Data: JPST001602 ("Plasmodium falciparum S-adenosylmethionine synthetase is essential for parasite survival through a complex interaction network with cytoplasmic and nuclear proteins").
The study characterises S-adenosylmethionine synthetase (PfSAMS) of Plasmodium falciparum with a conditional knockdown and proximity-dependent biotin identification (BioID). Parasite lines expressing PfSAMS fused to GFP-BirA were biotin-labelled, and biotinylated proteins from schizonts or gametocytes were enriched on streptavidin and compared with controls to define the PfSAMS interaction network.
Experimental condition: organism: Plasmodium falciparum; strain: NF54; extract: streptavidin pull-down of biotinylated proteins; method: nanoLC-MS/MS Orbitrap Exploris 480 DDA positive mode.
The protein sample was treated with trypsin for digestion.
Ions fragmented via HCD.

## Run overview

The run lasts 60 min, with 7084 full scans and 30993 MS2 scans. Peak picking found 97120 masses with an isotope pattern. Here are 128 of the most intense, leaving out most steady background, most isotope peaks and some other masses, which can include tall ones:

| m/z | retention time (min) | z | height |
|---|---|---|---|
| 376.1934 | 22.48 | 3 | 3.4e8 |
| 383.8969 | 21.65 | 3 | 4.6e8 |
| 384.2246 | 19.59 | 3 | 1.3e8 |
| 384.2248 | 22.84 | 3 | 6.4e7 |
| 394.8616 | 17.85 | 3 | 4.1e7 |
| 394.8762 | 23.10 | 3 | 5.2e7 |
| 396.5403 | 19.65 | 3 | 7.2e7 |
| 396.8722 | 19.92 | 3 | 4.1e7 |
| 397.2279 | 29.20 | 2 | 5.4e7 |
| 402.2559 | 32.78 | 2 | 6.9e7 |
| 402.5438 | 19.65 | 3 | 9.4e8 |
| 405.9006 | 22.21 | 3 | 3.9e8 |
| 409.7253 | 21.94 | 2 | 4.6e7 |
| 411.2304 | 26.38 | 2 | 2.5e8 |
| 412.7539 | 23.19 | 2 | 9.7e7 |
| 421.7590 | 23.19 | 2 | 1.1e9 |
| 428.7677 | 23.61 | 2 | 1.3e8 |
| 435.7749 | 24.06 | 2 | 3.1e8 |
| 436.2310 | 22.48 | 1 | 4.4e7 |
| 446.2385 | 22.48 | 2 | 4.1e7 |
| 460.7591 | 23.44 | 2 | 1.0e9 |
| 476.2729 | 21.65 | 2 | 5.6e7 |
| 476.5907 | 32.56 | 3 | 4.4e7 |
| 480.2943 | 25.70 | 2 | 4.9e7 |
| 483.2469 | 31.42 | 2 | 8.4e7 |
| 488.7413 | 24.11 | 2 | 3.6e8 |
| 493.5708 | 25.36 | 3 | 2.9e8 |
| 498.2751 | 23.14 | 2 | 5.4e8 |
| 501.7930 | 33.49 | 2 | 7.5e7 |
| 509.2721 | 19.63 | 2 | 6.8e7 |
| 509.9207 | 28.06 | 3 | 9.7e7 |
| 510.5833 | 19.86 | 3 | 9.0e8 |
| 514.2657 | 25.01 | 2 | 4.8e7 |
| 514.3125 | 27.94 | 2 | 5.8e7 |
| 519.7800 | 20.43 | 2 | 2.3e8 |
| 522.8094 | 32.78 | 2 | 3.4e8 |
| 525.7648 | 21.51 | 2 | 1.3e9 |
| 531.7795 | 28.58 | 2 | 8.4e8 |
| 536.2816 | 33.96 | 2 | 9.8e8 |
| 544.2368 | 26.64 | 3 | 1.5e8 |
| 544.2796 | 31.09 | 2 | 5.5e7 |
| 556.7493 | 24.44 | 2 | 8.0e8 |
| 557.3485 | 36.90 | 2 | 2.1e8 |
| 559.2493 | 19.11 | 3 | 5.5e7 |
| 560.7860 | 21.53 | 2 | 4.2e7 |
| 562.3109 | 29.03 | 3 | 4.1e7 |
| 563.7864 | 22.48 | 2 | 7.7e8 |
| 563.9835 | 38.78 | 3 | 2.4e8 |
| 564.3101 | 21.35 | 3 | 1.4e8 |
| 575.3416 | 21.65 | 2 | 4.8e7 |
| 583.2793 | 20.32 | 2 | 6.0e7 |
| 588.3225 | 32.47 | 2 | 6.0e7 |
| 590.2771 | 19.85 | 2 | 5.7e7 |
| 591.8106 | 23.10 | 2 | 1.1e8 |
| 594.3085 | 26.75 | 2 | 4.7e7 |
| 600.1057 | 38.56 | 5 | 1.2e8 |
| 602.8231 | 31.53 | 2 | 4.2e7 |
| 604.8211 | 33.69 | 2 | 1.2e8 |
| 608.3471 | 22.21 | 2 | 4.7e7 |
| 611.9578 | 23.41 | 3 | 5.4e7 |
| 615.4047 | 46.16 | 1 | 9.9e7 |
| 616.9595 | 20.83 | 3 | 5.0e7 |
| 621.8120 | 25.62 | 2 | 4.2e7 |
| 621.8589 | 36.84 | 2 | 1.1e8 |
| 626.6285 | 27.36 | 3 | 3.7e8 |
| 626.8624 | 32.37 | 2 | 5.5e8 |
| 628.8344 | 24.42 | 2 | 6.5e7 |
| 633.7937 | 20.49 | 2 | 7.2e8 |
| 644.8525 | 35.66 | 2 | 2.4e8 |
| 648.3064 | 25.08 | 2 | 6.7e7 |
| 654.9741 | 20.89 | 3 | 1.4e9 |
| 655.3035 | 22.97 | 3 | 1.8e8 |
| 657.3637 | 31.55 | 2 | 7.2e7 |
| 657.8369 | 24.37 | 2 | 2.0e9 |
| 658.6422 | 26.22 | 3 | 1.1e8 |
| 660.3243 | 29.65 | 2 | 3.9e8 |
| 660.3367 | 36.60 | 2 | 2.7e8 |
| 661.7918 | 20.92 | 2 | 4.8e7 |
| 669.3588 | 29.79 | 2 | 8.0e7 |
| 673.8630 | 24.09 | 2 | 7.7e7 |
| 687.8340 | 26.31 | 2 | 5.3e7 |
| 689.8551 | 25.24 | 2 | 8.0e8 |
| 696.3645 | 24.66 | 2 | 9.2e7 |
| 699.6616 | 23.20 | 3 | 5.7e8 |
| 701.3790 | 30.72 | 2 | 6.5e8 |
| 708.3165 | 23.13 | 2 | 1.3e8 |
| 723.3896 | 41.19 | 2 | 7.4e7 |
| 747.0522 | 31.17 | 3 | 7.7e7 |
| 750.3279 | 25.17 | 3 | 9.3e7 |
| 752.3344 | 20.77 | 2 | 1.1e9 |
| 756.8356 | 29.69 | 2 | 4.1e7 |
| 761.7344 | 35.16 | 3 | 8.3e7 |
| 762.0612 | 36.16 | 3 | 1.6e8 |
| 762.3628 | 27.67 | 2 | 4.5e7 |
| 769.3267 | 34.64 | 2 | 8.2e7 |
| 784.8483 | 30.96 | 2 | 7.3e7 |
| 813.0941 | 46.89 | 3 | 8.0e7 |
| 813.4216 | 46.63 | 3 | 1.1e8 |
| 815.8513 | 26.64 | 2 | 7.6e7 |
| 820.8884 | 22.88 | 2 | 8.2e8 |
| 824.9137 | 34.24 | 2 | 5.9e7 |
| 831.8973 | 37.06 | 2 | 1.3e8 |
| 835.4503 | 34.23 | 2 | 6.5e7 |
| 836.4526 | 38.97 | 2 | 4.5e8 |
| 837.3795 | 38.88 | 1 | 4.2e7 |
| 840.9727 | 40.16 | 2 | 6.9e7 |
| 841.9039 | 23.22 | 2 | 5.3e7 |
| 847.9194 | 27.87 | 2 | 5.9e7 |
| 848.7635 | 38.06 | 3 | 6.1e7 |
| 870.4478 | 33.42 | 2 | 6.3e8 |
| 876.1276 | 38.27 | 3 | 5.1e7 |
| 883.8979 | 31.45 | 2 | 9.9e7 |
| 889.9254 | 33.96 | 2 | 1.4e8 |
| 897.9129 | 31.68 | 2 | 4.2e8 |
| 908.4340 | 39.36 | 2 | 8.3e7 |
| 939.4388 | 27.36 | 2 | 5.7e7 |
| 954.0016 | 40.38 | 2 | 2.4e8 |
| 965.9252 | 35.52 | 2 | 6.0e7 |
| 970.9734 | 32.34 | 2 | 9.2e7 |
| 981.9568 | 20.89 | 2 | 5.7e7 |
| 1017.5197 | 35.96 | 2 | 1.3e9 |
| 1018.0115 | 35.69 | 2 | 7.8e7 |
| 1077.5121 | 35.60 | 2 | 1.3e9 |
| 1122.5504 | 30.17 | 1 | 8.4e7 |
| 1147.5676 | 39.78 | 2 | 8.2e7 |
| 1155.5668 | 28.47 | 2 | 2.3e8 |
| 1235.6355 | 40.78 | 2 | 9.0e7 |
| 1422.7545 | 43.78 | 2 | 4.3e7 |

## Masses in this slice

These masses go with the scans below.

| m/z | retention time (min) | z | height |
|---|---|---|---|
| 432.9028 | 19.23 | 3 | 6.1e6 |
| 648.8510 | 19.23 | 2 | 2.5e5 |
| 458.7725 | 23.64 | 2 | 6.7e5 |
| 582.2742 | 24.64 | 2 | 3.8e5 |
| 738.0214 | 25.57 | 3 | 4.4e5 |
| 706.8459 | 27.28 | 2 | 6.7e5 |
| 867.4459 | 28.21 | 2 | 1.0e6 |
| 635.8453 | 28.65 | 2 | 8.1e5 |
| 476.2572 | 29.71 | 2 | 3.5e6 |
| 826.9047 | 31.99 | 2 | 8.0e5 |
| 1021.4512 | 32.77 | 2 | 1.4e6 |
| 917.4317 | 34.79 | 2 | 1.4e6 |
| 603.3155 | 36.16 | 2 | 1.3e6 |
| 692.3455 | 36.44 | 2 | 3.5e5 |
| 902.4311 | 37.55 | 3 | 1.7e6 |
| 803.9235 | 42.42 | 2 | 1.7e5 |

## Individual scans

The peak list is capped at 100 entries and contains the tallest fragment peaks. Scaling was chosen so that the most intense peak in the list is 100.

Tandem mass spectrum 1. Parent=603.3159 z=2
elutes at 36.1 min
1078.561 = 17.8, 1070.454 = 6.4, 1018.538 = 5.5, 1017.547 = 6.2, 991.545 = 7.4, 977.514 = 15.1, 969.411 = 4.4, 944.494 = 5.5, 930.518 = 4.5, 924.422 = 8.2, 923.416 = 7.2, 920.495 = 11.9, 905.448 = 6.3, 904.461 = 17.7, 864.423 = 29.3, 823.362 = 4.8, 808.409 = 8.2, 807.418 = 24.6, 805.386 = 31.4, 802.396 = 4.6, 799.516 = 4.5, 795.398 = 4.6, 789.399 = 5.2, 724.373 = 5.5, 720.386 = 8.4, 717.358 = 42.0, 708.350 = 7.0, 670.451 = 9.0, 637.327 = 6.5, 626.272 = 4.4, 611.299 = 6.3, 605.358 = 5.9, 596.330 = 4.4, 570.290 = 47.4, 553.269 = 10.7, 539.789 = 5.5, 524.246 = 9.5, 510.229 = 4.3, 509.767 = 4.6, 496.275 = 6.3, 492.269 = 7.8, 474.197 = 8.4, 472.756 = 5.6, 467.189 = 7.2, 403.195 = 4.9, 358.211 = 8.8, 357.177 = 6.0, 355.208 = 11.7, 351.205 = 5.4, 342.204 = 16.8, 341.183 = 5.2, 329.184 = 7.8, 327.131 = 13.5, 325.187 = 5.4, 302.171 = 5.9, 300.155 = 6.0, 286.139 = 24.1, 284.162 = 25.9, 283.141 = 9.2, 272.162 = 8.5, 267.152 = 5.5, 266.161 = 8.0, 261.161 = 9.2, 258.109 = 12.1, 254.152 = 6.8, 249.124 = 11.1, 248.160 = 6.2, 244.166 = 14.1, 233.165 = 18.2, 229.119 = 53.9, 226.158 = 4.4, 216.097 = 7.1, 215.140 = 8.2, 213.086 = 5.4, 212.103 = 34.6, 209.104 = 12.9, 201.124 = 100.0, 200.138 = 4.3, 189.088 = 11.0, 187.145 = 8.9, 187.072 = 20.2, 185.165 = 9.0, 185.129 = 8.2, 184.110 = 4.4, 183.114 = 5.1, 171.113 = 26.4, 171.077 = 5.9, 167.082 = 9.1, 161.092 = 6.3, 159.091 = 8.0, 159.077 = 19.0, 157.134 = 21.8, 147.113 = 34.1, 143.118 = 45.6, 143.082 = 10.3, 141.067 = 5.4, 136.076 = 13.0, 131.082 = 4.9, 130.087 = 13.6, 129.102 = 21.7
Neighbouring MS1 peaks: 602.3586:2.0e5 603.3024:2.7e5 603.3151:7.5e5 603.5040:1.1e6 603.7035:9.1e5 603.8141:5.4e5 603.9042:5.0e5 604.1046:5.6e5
Explained peaks: y_1 = 147.11, y_2 = 244.17, y_3 = 358.21, y_5 = 570.29, y_6 = 717.36, y_7 = 864.42, y_8 = 977.51, b_2 = 229.12, b_3 = 342.20, y_1-H2O = 129.10, y_1-NH3 = 130.09, y_2-H2O = 226.16, y_3-NH3 = 341.18, y_5-NH3 = 553.27, a_2 = 201.12, PDN internal = 327.13, FPDN internal = 474.20
Peptide call: DILFFPDNPK
Confidence: very strong, 99%
Other possibilities: none

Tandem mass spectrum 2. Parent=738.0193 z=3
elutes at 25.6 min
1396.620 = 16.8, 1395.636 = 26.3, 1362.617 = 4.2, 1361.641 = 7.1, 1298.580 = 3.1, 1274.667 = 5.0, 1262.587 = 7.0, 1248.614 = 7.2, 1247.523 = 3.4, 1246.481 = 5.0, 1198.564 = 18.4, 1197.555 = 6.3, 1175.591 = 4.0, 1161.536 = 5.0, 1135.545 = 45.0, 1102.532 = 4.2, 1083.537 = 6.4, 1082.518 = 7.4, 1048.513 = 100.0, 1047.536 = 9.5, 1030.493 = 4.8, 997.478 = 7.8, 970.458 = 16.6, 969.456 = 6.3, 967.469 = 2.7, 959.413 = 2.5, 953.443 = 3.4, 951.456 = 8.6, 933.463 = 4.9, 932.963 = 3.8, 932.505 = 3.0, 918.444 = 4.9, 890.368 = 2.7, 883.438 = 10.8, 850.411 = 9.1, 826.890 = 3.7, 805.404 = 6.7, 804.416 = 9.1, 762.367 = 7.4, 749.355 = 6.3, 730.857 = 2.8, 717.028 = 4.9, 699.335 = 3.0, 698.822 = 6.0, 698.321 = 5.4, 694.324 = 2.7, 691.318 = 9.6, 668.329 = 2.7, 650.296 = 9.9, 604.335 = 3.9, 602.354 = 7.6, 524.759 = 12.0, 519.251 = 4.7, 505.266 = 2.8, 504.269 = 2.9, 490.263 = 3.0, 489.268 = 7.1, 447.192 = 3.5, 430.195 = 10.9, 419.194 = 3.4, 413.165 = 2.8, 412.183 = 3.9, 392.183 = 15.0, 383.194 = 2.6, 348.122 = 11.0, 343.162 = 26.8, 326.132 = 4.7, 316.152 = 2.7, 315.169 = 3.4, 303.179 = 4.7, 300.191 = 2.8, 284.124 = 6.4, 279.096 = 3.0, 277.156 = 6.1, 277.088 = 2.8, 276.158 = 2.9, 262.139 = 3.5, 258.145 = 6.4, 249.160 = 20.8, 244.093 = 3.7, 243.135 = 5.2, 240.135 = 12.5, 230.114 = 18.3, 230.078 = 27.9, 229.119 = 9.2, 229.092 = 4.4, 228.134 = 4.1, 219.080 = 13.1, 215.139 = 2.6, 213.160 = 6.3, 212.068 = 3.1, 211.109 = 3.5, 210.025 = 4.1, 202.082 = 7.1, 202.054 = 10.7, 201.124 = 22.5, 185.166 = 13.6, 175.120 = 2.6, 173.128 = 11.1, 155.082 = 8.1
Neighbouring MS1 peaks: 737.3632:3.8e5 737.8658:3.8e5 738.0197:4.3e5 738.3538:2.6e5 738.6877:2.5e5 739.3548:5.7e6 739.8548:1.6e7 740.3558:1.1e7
Explained peaks: y_2 = 262.14, y_5 = 489.27, y_6 = 602.35, y_8 = 804.42, y_9 = 967.47, y_10 = 1082.52, y_12 = 1298.58, y_13 = 1395.64, y_13²⁺ = 698.32, y_14²⁺ = 762.37, y_15²⁺ = 826.89, y_16²⁺ = 883.44, y_17²⁺ = 932.96, y_18²⁺ = 997.48, b_2 = 219.08, b_3 = 348.12, b_4 = 447.19, b_2-CH4SO = 155.08, b_3-CH4SO = 284.12, b_4-CH4SO = 383.19, y_13²⁺ 13C = 698.82, y_17²⁺ 13C = 933.46
Peptide call: AM(ox)EVIEKPSEDYSDIGGLDK
Confidence: very strong, 99%
Other possibilities: none

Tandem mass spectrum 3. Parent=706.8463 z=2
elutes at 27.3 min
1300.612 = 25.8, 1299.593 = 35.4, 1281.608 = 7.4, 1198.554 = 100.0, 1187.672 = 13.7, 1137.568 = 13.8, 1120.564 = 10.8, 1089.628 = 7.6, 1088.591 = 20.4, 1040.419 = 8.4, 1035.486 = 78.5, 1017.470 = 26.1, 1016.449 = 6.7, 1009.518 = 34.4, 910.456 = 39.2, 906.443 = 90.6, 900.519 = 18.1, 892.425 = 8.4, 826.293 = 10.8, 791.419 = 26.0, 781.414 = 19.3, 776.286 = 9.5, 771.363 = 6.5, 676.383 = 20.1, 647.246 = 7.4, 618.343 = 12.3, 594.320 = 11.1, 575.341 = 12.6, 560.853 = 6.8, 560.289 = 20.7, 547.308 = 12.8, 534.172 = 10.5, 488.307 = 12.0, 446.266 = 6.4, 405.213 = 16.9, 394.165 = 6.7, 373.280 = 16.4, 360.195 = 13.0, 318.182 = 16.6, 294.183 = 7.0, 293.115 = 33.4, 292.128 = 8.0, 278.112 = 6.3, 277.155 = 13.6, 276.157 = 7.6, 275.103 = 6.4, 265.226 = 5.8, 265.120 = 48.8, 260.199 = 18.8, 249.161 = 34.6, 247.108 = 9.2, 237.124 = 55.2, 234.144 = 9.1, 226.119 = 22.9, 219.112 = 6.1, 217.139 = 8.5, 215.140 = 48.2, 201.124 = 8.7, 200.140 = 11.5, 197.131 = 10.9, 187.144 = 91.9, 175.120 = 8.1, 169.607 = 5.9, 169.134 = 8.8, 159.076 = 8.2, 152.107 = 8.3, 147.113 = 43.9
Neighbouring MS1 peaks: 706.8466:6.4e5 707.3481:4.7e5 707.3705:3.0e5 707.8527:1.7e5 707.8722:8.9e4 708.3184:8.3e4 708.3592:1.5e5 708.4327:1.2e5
Explained peaks: y_1 = 147.11, y_2 = 260.20, y_3 = 373.28, y_4 = 488.31, y_5 = 575.34, y_6 = 676.38, y_7 = 791.42, y_8 = 906.44, y_9 = 1035.49, y_10 = 1198.55, y_11 = 1299.59, b_2 = 215.14, b_9 = 1040.42, y_9-H2O = 1017.47, y_11-H2O = 1281.61, b_2-H2O = 197.13, b_3-H2O = 360.20, a_2 = 187.14, TY-CO internal = 237.12, TY-H2O internal = 247.11, TY internal = 265.12, YE-H2O internal = 275.10, YE internal = 293.12
Peptide call: ITYEDDTSDLLK
Confidence: very strong, 99%
Other possibilities: none
Probably co-isolated: LYQVEYASEAIK, charge 2, m/z 707.37; its peaks: b_2 = 277.16, b_3 = 405.21, y_5 = 547.31, y_6 = 618.34, y_7 = 781.41, y_8 = 910.46, y_9 = 1009.52

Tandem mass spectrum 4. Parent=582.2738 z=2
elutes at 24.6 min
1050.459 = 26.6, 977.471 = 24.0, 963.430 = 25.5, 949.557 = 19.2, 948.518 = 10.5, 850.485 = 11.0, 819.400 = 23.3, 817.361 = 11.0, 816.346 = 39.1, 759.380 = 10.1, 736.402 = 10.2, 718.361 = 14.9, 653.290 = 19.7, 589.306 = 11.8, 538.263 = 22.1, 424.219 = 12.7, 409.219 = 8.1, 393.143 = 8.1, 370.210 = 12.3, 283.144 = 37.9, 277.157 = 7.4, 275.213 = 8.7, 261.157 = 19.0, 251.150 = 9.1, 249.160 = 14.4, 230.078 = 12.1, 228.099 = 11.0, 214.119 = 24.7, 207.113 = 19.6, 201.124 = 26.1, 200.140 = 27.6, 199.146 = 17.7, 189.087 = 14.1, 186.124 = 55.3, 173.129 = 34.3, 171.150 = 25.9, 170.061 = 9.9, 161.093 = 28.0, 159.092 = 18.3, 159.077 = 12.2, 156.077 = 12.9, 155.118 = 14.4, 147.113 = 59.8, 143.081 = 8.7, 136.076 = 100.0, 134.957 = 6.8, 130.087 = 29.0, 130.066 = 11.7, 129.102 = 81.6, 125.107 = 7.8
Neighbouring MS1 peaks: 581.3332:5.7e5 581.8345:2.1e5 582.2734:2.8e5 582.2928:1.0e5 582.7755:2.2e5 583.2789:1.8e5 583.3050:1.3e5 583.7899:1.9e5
Explained peaks: y_1 = 147.11, y_2 = 261.16, y_3 = 424.22, y_4 = 538.26, y_5 = 653.29, y_6 = 816.35, y_7 = 963.43, y_8 = 1050.46, b_2 = 201.12, y_1-H2O = 129.10, y_1-NH3 = 130.09, a_2 = 173.13, YDN internal = 393.14, Y immonium = 136.08
Peptide call: LSFYDNYNK
Confidence: very strong, 99%
Other possibilities: none

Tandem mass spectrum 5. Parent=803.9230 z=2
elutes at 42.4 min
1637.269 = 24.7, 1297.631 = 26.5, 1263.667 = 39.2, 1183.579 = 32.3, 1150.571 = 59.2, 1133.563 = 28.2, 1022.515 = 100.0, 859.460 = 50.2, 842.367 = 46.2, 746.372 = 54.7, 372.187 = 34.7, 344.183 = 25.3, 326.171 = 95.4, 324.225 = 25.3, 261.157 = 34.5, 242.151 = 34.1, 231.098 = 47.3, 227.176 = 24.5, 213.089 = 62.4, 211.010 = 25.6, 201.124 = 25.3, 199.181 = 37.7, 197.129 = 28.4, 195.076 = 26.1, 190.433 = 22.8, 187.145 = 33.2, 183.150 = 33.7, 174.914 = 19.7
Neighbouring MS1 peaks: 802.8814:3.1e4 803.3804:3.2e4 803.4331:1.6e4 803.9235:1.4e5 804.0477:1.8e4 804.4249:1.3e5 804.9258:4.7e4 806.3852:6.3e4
Explained peaks: y_2 = 261.16, y_6 = 746.37, y_7 = 859.46, y_8 = 1022.52, y_9 = 1150.57, y_10 = 1263.67, b_2 = 231.10, b_3 = 344.18, y_3-H2O = 372.19, y_9-NH3 = 1133.56, b_2-H2O = 213.09, b_3-H2O = 326.17, IL-CO internal = 199.18, IL internal = 227.18, LQ internal = 242.15
Peptide call: ETILQYINELENK
Confidence: very strong, 99%
Other possibilities: none

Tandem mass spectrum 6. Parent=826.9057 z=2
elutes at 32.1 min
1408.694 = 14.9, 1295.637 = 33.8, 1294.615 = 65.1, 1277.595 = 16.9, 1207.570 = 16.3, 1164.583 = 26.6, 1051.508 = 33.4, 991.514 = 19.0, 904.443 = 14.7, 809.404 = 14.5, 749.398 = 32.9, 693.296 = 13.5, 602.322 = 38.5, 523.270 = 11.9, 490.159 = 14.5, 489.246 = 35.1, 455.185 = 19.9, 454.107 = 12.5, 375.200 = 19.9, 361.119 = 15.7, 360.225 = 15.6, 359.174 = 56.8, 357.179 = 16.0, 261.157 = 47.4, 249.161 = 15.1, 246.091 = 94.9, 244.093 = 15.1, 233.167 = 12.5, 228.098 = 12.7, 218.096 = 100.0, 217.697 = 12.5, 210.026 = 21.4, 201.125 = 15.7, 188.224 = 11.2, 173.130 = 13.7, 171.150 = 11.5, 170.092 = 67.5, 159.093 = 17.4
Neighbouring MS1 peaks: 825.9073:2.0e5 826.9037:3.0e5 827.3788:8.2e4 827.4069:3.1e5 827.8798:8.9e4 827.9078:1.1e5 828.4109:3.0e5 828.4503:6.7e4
Explained peaks: y_2 = 261.16, y_3 = 375.20, y_4 = 489.25, y_5 = 602.32, y_6 = 749.40, y_8 = 991.51, y_11 = 1294.62, b_2 = 246.09, b_3 = 359.17, b_10 = 1164.58, y_11-NH3 = 1277.60, a_2 = 218.10, LS-CO internal = 173.13, LS internal = 201.13
Peptide call: NMLSSEEIFLNNNK
Confidence: very strong, 99%
Other possibilities: none
Probably co-isolated: DMNELFNDDSIVNK, charge 2, m/z 827.38; its peaks: y_3 = 360.23, b_3 = 361.12, b_4 = 490.16, y_8 = 904.44, y_9 = 1051.51

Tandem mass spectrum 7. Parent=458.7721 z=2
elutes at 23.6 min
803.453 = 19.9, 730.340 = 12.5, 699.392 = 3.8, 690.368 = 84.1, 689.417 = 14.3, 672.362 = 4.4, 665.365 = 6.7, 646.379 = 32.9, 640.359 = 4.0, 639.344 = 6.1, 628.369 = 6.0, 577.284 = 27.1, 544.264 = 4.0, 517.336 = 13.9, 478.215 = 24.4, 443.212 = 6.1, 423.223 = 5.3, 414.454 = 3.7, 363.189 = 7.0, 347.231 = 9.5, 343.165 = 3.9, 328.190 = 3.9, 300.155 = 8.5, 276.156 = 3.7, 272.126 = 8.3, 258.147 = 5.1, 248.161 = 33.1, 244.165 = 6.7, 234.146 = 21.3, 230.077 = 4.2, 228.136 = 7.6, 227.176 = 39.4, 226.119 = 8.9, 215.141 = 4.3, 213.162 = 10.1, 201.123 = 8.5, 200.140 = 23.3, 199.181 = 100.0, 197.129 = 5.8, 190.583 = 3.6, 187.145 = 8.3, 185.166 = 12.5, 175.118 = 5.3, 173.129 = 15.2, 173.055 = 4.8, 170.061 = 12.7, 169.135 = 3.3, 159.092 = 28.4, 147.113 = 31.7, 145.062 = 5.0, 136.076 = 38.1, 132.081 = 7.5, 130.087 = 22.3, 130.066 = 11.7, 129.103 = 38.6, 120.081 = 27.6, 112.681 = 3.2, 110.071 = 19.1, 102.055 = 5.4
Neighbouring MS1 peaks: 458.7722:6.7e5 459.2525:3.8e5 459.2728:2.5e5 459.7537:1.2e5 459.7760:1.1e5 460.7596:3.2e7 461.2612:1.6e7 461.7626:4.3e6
Explained peaks: y_1 = 147.11, y_2 = 248.16, y_3 = 363.19, y_4 = 478.22, y_5 = 577.28, y_6 = 690.37, y_7 = 803.45, b_2 = 227.18, y_1-H2O = 129.10, y_1-NH3 = 130.09, y_6-H2O = 672.36, a_2 = 199.18, IV-CO internal = 185.17, IV internal = 213.16, IVD internal = 328.19, IVDD internal = 443.21
Peptide call: IIIVDDTK
Confidence: very strong, 99%
Other possibilities: none

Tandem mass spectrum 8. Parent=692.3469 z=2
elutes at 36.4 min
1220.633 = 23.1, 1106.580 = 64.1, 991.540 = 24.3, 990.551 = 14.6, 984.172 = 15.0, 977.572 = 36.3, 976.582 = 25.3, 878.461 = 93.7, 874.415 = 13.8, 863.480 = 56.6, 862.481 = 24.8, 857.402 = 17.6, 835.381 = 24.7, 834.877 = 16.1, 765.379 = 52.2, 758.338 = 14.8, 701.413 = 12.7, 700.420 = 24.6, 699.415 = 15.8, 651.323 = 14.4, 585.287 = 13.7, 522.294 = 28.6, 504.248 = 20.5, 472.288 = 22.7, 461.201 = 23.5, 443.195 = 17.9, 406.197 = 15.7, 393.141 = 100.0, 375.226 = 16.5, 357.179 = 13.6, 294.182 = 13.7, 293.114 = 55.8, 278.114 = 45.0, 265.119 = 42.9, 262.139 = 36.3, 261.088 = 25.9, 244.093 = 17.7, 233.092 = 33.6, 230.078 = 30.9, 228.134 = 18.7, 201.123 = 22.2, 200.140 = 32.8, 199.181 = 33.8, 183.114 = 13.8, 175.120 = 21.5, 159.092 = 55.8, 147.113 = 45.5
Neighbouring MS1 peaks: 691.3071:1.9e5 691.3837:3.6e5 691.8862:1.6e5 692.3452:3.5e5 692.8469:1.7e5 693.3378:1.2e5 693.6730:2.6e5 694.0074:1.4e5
Explained peaks: y_1 = 147.11, y_2 = 262.14, y_3 = 375.23, y_4 = 522.29, y_5 = 651.32, y_6 = 765.38, y_7 = 878.46, y_8 = 991.54, y_9 = 1106.58, y_10 = 1220.63, b_2 = 278.11, b_3 = 393.14, b_2-NH3 = 261.09, LN-CO internal = 200.14, LN internal = 228.13, ND internal = 230.08, NE internal = 244.09, LNE internal = 357.18, LNEF internal = 504.25
Peptide call: YNDILNEFIDK
Confidence: very strong, 99%
Other possibilities: none
Probably co-isolated: EYLIYNIPSLR, charge 2, m/z 690.88; its peaks: y_1 = 175.12, b_2 = 293.11, b_3 = 406.20, y_4 = 472.29, y_6 = 699.42, y_7 = 862.48

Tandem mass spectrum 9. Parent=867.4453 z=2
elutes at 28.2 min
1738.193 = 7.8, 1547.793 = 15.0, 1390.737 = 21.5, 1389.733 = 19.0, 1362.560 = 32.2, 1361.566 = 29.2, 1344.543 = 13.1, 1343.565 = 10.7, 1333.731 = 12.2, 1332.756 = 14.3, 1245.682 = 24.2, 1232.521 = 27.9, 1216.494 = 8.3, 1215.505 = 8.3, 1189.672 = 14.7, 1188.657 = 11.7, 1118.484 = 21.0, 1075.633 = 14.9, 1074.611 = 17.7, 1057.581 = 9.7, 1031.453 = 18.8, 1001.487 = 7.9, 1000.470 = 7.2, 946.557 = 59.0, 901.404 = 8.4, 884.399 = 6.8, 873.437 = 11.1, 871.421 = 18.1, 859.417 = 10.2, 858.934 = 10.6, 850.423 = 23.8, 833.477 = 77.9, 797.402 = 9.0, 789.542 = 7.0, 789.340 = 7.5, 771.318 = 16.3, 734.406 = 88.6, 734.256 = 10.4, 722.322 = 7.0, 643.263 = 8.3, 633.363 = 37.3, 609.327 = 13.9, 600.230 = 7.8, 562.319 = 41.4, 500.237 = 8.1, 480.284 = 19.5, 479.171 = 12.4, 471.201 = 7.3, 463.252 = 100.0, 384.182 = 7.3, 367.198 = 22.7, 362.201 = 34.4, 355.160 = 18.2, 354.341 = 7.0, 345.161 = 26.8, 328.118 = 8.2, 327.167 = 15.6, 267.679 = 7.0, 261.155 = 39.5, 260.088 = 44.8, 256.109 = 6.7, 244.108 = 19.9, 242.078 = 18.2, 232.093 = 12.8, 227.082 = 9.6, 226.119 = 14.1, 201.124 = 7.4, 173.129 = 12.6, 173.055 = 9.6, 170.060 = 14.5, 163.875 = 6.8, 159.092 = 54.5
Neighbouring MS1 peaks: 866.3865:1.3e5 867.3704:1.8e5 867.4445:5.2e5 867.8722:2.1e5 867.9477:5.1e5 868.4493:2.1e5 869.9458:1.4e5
Explained peaks: y_2 = 261.16, y_3 = 362.20, y_4 = 463.25, y_5 = 562.32, y_6 = 633.36, y_7 = 734.41, y_8 = 833.48, y_9 = 946.56, y_10 = 1074.61, y_11 = 1188.66, y_12 = 1245.68, y_14 = 1389.73, y_16 = 1547.79, b_2 = 244.11, b_3 = 345.16, b_9 = 901.40, b_10 = 1000.47, y_10-NH3 = 1057.58, b_5-H2O = 471.20, b_8-NH3 = 771.32, b_9-NH3 = 884.40, precursor-NH3²⁺ = 858.93, VT-CO internal = 173.13, VT internal = 201.12, W immonium = 159.09, y_14 13C = 1390.74
Peptide call: WGTGSGNQLVTAVTTNK
Confidence: very strong, 99%
Other possibilities: none

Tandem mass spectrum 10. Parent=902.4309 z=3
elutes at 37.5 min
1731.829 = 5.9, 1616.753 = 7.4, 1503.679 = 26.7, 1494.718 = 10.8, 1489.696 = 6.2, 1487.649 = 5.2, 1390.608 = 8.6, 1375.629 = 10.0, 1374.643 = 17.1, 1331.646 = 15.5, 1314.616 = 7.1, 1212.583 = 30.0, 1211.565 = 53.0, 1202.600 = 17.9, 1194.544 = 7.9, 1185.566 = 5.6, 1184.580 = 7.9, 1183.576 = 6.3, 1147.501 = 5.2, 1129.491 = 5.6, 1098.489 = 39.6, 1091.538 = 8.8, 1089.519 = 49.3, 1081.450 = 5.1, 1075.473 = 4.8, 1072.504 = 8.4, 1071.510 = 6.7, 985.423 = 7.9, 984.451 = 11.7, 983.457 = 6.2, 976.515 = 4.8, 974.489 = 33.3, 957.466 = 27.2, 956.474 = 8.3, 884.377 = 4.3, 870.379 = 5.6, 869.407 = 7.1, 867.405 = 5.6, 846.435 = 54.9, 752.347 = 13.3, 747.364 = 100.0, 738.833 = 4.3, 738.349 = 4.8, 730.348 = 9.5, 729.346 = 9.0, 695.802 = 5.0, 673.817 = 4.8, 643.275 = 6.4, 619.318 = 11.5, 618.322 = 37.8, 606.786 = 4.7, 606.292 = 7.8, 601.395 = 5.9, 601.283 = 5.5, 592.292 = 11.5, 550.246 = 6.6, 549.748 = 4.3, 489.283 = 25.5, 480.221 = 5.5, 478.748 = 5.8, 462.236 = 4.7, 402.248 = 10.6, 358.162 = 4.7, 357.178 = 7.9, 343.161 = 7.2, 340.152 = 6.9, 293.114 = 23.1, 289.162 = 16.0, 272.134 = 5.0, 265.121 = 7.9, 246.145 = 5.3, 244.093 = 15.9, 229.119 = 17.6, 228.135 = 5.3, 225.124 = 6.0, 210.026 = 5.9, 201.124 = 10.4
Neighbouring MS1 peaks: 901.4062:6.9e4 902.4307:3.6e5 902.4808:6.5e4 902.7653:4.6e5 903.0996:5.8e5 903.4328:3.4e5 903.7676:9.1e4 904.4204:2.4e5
Explained peaks: y_2 = 289.16, y_3 = 402.25, y_4 = 489.28, y_5 = 618.32, y_6 = 747.36, y_7 = 846.44, y_8 = 974.49, y_9 = 1089.52, y_10 = 1202.60, y_11 = 1331.65, y_12 = 1494.72, b_2 = 229.12, b_3 = 343.16, b_7 = 869.41, b_8 = 984.45, b_9 = 1098.49, b_9²⁺ = 549.75, b_10 = 1211.57, b_10²⁺ = 606.29, b_11 = 1374.64, b_12 = 1503.68, b_12²⁺ = 752.35, b_13 = 1616.75, y_2-NH3 = 272.13, y_6-H2O = 729.35, y_6-NH3 = 730.35, y_8-H2O = 956.47, y_8-NH3 = 957.47, y_8-H2O²⁺ = 478.75, y_9-H2O = 1071.51, y_9-NH3 = 1072.50, y_10-H2O = 1184.58, y_10-NH3 = 1185.57, y_11-NH3 = 1314.62, b_9-NH3 = 1081.45, b_10-NH3 = 1194.54, a_2 = 201.12, a_10 = 1183.58, NI internal = 228.14, DQ internal = 244.09, YE-CO internal = 265.12, YE internal = 293.11, ELD-H2O internal = 340.15, LDQ internal = 357.18, ELD internal = 358.16, HDNI internal = 480.22
Peptide call: IDNFLEHDNIYELDQVEESLNR
Confidence: very strong, 99%
Other possibilities: none

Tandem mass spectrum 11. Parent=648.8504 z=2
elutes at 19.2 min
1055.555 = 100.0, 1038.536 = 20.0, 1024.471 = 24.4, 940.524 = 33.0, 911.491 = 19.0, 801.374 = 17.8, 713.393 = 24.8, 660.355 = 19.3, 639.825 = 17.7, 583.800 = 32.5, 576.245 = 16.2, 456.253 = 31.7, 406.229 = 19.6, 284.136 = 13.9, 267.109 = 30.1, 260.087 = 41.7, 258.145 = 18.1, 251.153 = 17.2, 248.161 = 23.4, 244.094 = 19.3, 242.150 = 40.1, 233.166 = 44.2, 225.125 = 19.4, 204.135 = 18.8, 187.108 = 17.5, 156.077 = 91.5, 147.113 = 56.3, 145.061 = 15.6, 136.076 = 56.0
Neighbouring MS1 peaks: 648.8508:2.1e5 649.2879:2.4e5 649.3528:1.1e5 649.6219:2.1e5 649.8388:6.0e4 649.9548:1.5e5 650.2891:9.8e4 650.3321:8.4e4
Explained peaks: y_1 = 147.11, y_2 = 248.16, y_6 = 713.39, y_8 = 940.52, y_9 = 1055.56, b_2 = 242.15, y_10-NH3²⁺ = 583.80, b_2-NH3 = 225.13
Peptide call: LQDNINTHLTK
Confidence: very strong, 99%
Other possibilities: none

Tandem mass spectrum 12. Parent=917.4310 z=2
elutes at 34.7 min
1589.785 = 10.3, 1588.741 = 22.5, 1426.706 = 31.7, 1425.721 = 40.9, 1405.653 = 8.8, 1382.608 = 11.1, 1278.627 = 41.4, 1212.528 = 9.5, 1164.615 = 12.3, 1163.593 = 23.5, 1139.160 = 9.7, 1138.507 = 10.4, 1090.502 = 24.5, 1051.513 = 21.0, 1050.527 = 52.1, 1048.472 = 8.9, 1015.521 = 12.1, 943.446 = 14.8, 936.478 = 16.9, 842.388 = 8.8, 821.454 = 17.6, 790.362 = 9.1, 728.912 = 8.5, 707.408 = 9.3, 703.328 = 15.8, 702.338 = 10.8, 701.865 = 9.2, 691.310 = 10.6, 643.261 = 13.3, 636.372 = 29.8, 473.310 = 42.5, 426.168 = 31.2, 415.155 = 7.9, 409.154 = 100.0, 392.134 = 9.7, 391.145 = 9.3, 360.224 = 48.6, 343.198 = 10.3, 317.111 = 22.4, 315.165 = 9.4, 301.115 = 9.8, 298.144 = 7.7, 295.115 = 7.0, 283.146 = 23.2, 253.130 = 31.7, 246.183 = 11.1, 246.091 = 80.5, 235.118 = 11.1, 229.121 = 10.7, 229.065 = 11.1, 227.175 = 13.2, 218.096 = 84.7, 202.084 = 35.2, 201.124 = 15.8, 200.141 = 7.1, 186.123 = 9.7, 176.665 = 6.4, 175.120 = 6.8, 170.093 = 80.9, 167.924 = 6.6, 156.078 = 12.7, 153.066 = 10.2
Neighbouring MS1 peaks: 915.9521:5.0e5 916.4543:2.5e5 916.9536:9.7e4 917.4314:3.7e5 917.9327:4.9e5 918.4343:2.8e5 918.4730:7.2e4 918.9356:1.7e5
Explained peaks: y_2 = 246.18, y_3 = 360.22, y_4 = 473.31, y_5 = 636.37, y_6 = 707.41, y_7 = 821.45, y_8 = 936.48, y_9 = 1050.53, y_10 = 1163.59, y_11 = 1278.63, y_12 = 1425.72, y_13 = 1588.74, b_2 = 246.09, b_3 = 409.15, y_3-NH3 = 343.20, b_2-NH3 = 229.07, b_3-H2O = 391.15, b_3-NH3 = 392.13, a_2 = 218.10, DL-CO internal = 201.12, DL internal = 229.12, DNA internal = 301.12, NDNA internal = 415.16, YFD internal = 426.17
Peptide call: NMYFDLNDNAYINVK
Confidence: very strong, 99%
Other possibilities: none

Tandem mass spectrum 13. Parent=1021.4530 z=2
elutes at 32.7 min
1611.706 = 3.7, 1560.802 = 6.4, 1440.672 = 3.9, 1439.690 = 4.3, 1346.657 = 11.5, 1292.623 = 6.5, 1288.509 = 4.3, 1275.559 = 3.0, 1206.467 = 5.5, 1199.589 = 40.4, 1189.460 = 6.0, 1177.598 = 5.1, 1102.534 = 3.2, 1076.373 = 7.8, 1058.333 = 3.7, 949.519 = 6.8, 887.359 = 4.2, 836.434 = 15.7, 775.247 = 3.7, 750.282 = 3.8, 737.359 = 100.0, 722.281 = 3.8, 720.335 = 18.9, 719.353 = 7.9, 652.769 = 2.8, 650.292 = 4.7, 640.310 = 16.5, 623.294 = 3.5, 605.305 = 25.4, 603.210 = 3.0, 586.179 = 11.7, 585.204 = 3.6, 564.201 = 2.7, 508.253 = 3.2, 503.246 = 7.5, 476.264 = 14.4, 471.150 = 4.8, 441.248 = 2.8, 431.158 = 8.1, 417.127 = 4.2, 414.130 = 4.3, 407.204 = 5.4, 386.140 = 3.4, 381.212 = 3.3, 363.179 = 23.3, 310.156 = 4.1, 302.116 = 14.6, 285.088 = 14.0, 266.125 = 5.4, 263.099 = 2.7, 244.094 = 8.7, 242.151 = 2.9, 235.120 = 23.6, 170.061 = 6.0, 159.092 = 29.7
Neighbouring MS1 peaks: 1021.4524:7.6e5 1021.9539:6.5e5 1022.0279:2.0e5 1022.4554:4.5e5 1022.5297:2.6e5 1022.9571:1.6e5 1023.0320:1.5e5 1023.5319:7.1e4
Explained peaks: y_4 = 503.25, y_5 = 640.31, y_6 = 737.36, y_7 = 836.43, y_8 = 949.52, y_10 = 1177.60, y_11 = 1292.62, y_12 = 1439.69, y_12²⁺ = 720.34, b_2 = 302.12, b_3 = 431.16, b_5 = 603.21, b_6 = 750.28, b_10 = 1206.47, y_2-H2O = 244.09, y_6-H2O = 719.35, b_5-H2O = 585.20, b_9-NH3 = 1076.37, b_10-NH3 = 1189.46, b_11-NH3 = 1288.51, a_6 = 722.28, PH internal = 235.12, QL internal = 242.15, HQ internal = 266.13, PHQ internal = 363.18, DEGD internal = 417.13, NNLV internal = 441.25, PHQL internal = 476.26, HQLE internal = 508.25, PHQLE internal = 605.31, W immonium = 159.09
Peptide call: WDEGDFDNNLVPHQLEN
Confidence: very strong, 99%
Other possibilities: none

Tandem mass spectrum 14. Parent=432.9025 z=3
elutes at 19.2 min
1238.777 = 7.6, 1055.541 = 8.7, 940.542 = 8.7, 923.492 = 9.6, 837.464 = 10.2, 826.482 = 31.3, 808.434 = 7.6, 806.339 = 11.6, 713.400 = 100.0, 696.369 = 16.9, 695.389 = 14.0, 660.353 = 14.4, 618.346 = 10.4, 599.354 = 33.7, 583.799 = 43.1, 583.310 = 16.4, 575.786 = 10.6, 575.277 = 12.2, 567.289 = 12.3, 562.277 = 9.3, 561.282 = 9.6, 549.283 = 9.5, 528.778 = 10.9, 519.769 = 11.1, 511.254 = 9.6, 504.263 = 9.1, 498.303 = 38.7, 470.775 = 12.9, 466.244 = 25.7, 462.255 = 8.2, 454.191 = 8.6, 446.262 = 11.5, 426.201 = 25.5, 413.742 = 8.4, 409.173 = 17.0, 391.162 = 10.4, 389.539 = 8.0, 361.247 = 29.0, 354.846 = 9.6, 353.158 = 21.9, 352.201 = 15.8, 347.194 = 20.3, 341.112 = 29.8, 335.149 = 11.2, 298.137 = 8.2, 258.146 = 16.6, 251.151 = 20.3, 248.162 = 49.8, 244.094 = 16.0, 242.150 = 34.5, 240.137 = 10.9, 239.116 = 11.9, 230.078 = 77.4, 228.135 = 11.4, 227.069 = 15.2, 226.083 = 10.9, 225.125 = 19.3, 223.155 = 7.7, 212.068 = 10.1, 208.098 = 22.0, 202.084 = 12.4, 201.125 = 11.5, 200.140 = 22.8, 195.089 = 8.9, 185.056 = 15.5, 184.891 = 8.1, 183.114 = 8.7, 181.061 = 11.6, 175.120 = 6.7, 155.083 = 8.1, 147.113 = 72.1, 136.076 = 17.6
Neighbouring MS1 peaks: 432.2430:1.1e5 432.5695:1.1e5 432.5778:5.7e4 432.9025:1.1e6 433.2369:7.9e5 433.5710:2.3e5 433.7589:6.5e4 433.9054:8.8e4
The same neutral mass as scan 11, in a different charge state and at about the same time. Recurring here: that scan's b_2, y_1, y_2, y_6 and y_9.
Explained peaks: y_1 = 147.11, y_2 = 248.16, y_3 = 361.25, y_4 = 498.30, y_5 = 599.35, y_6 = 713.40, y_7 = 826.48, y_7²⁺ = 413.74, y_9 = 1055.54, b_2 = 242.15, b_10²⁺ = 575.79, y_6-H2O = 695.39, y_6-NH3 = 696.37, y_8-NH3 = 923.49, y_8-NH3²⁺ = 462.26, y_9-NH3²⁺ = 519.77, y_10-H2O²⁺ = 583.31, y_10-NH3²⁺ = 583.80, b_2-NH3 = 225.13, b_4-NH3 = 454.19, b_10-NH3²⁺ = 567.29, NI-CO internal = 200.14, DN-CO internal = 202.08, HL-CO internal = 223.16, NI internal = 228.14, DN internal = 230.08, TH internal = 239.12, QD internal = 244.09, HL internal = 251.15, NTH-H2O internal = 335.15, THL internal = 352.20, NTH internal = 353.16, INTH internal = 466.24
Peptide call: LQDNINTHLTK
Confidence: very strong, 99%
Other possibilities: none

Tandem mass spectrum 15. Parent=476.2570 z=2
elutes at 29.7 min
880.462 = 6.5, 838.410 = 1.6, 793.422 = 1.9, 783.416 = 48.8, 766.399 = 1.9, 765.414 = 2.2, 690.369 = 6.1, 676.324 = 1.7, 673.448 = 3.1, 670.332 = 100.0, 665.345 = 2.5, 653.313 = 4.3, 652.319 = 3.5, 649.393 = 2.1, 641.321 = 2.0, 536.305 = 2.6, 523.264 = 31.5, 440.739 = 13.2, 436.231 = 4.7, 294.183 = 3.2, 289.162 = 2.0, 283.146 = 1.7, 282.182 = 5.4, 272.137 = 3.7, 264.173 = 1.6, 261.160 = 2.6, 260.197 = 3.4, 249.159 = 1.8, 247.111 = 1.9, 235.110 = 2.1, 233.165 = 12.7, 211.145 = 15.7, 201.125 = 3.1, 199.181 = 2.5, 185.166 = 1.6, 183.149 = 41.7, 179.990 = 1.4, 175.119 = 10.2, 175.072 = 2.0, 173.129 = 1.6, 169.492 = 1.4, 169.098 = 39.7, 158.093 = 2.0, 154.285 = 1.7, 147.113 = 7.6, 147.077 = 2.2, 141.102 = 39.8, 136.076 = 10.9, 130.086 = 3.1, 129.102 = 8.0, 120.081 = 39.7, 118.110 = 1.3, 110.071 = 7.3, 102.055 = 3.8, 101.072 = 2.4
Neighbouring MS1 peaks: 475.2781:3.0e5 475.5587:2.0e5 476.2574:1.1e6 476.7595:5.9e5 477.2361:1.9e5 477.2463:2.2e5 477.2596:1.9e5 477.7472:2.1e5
Explained peaks: y_1 = 175.12, y_2 = 289.16, y_3 = 436.23, y_4 = 523.26, y_5 = 670.33, y_6 = 783.42, y_7 = 880.46, y_7²⁺ = 440.74, b_2 = 169.10, b_3 = 282.18, y_1-NH3 = 158.09, y_2-NH3 = 272.14, y_5-H2O = 652.32, b_3-H2O = 264.17, a_2 = 141.10, PI-CO internal = 183.15, PI internal = 211.15, IF-CO internal = 233.17, FS internal = 235.11, IF internal = 261.16, F immonium = 120.08
Peptide call: APIFSFNR
Confidence: very strong, 99%
Other possibilities: none

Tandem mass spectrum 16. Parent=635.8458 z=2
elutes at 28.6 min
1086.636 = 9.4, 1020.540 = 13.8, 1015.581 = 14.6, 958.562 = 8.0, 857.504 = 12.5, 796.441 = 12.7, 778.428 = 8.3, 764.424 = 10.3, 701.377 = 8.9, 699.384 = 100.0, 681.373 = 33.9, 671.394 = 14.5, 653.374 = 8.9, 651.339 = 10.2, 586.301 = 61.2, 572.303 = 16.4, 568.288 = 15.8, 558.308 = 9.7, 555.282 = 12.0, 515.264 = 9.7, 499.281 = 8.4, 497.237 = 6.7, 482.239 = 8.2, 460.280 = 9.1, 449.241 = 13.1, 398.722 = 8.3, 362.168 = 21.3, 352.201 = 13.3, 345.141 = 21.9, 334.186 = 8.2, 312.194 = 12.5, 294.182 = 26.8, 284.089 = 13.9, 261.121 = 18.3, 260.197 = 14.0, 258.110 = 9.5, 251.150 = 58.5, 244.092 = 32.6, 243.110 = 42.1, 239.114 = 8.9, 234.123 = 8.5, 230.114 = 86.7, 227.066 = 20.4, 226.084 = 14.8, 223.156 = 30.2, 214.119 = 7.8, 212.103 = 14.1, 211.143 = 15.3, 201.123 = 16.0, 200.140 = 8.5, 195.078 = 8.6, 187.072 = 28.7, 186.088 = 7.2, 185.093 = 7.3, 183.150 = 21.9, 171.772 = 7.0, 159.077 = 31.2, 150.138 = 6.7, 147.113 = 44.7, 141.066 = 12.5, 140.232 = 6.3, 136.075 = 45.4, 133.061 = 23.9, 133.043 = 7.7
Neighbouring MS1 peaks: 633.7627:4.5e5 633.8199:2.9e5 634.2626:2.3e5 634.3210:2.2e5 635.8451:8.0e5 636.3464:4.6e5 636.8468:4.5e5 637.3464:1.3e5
Explained peaks: y_1 = 133.06, y_2 = 261.12, y_3 = 362.17, y_5 = 572.30, y_9 = 1020.54, b_2 = 251.15, b_3 = 352.20, b_4 = 515.26, b_5 = 586.30, b_6 = 699.38, b_7 = 796.44, b_7²⁺ = 398.72, y_2-H2O = 243.11, y_2-NH3 = 244.09, y_3-NH3 = 345.14, y_5-NH3 = 555.28, b_3-H2O = 334.19, b_5-H2O = 568.29, b_6-H2O = 681.37, b_7-H2O = 778.43, a_2 = 223.16, a_5 = 558.31, a_6 = 671.39, LP-CO internal = 183.15, LP internal = 211.14, TQ-H2O internal = 212.10, TQ internal = 230.11, HT internal = 239.11, PIT-H2O internal = 294.18, PIT internal = 312.19, TYAL internal = 449.24, Y immonium = 136.08
Peptide call: LHTYALPITQN
Confidence: very strong, 99%
Other possibilities: none

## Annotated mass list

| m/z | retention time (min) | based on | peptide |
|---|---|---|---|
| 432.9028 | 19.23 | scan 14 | LQDNINTHLTK |
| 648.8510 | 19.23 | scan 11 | LQDNINTHLTK |
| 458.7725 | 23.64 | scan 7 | IIIVDDTK |
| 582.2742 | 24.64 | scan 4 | LSFYDNYNK |
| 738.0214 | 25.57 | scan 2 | AM(ox)EVIEKPSEDYSDIGGLDK |
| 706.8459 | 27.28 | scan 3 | ITYEDDTSDLLK |
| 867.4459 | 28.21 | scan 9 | WGTGSGNQLVTAVTTNK |
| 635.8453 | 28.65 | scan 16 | LHTYALPITQN |
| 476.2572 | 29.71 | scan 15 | APIFSFNR |
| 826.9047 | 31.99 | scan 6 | NMLSSEEIFLNNNK |
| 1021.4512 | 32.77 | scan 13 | WDEGDFDNNLVPHQLEN |
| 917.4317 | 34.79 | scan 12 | NMYFDLNDNAYINVK |
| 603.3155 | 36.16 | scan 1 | DILFFPDNPK |
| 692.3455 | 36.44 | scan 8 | YNDILNEFIDK |
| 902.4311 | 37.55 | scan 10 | IDNFLEHDNIYELDQVEESLNR |
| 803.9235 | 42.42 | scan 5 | ETILQYINELENK |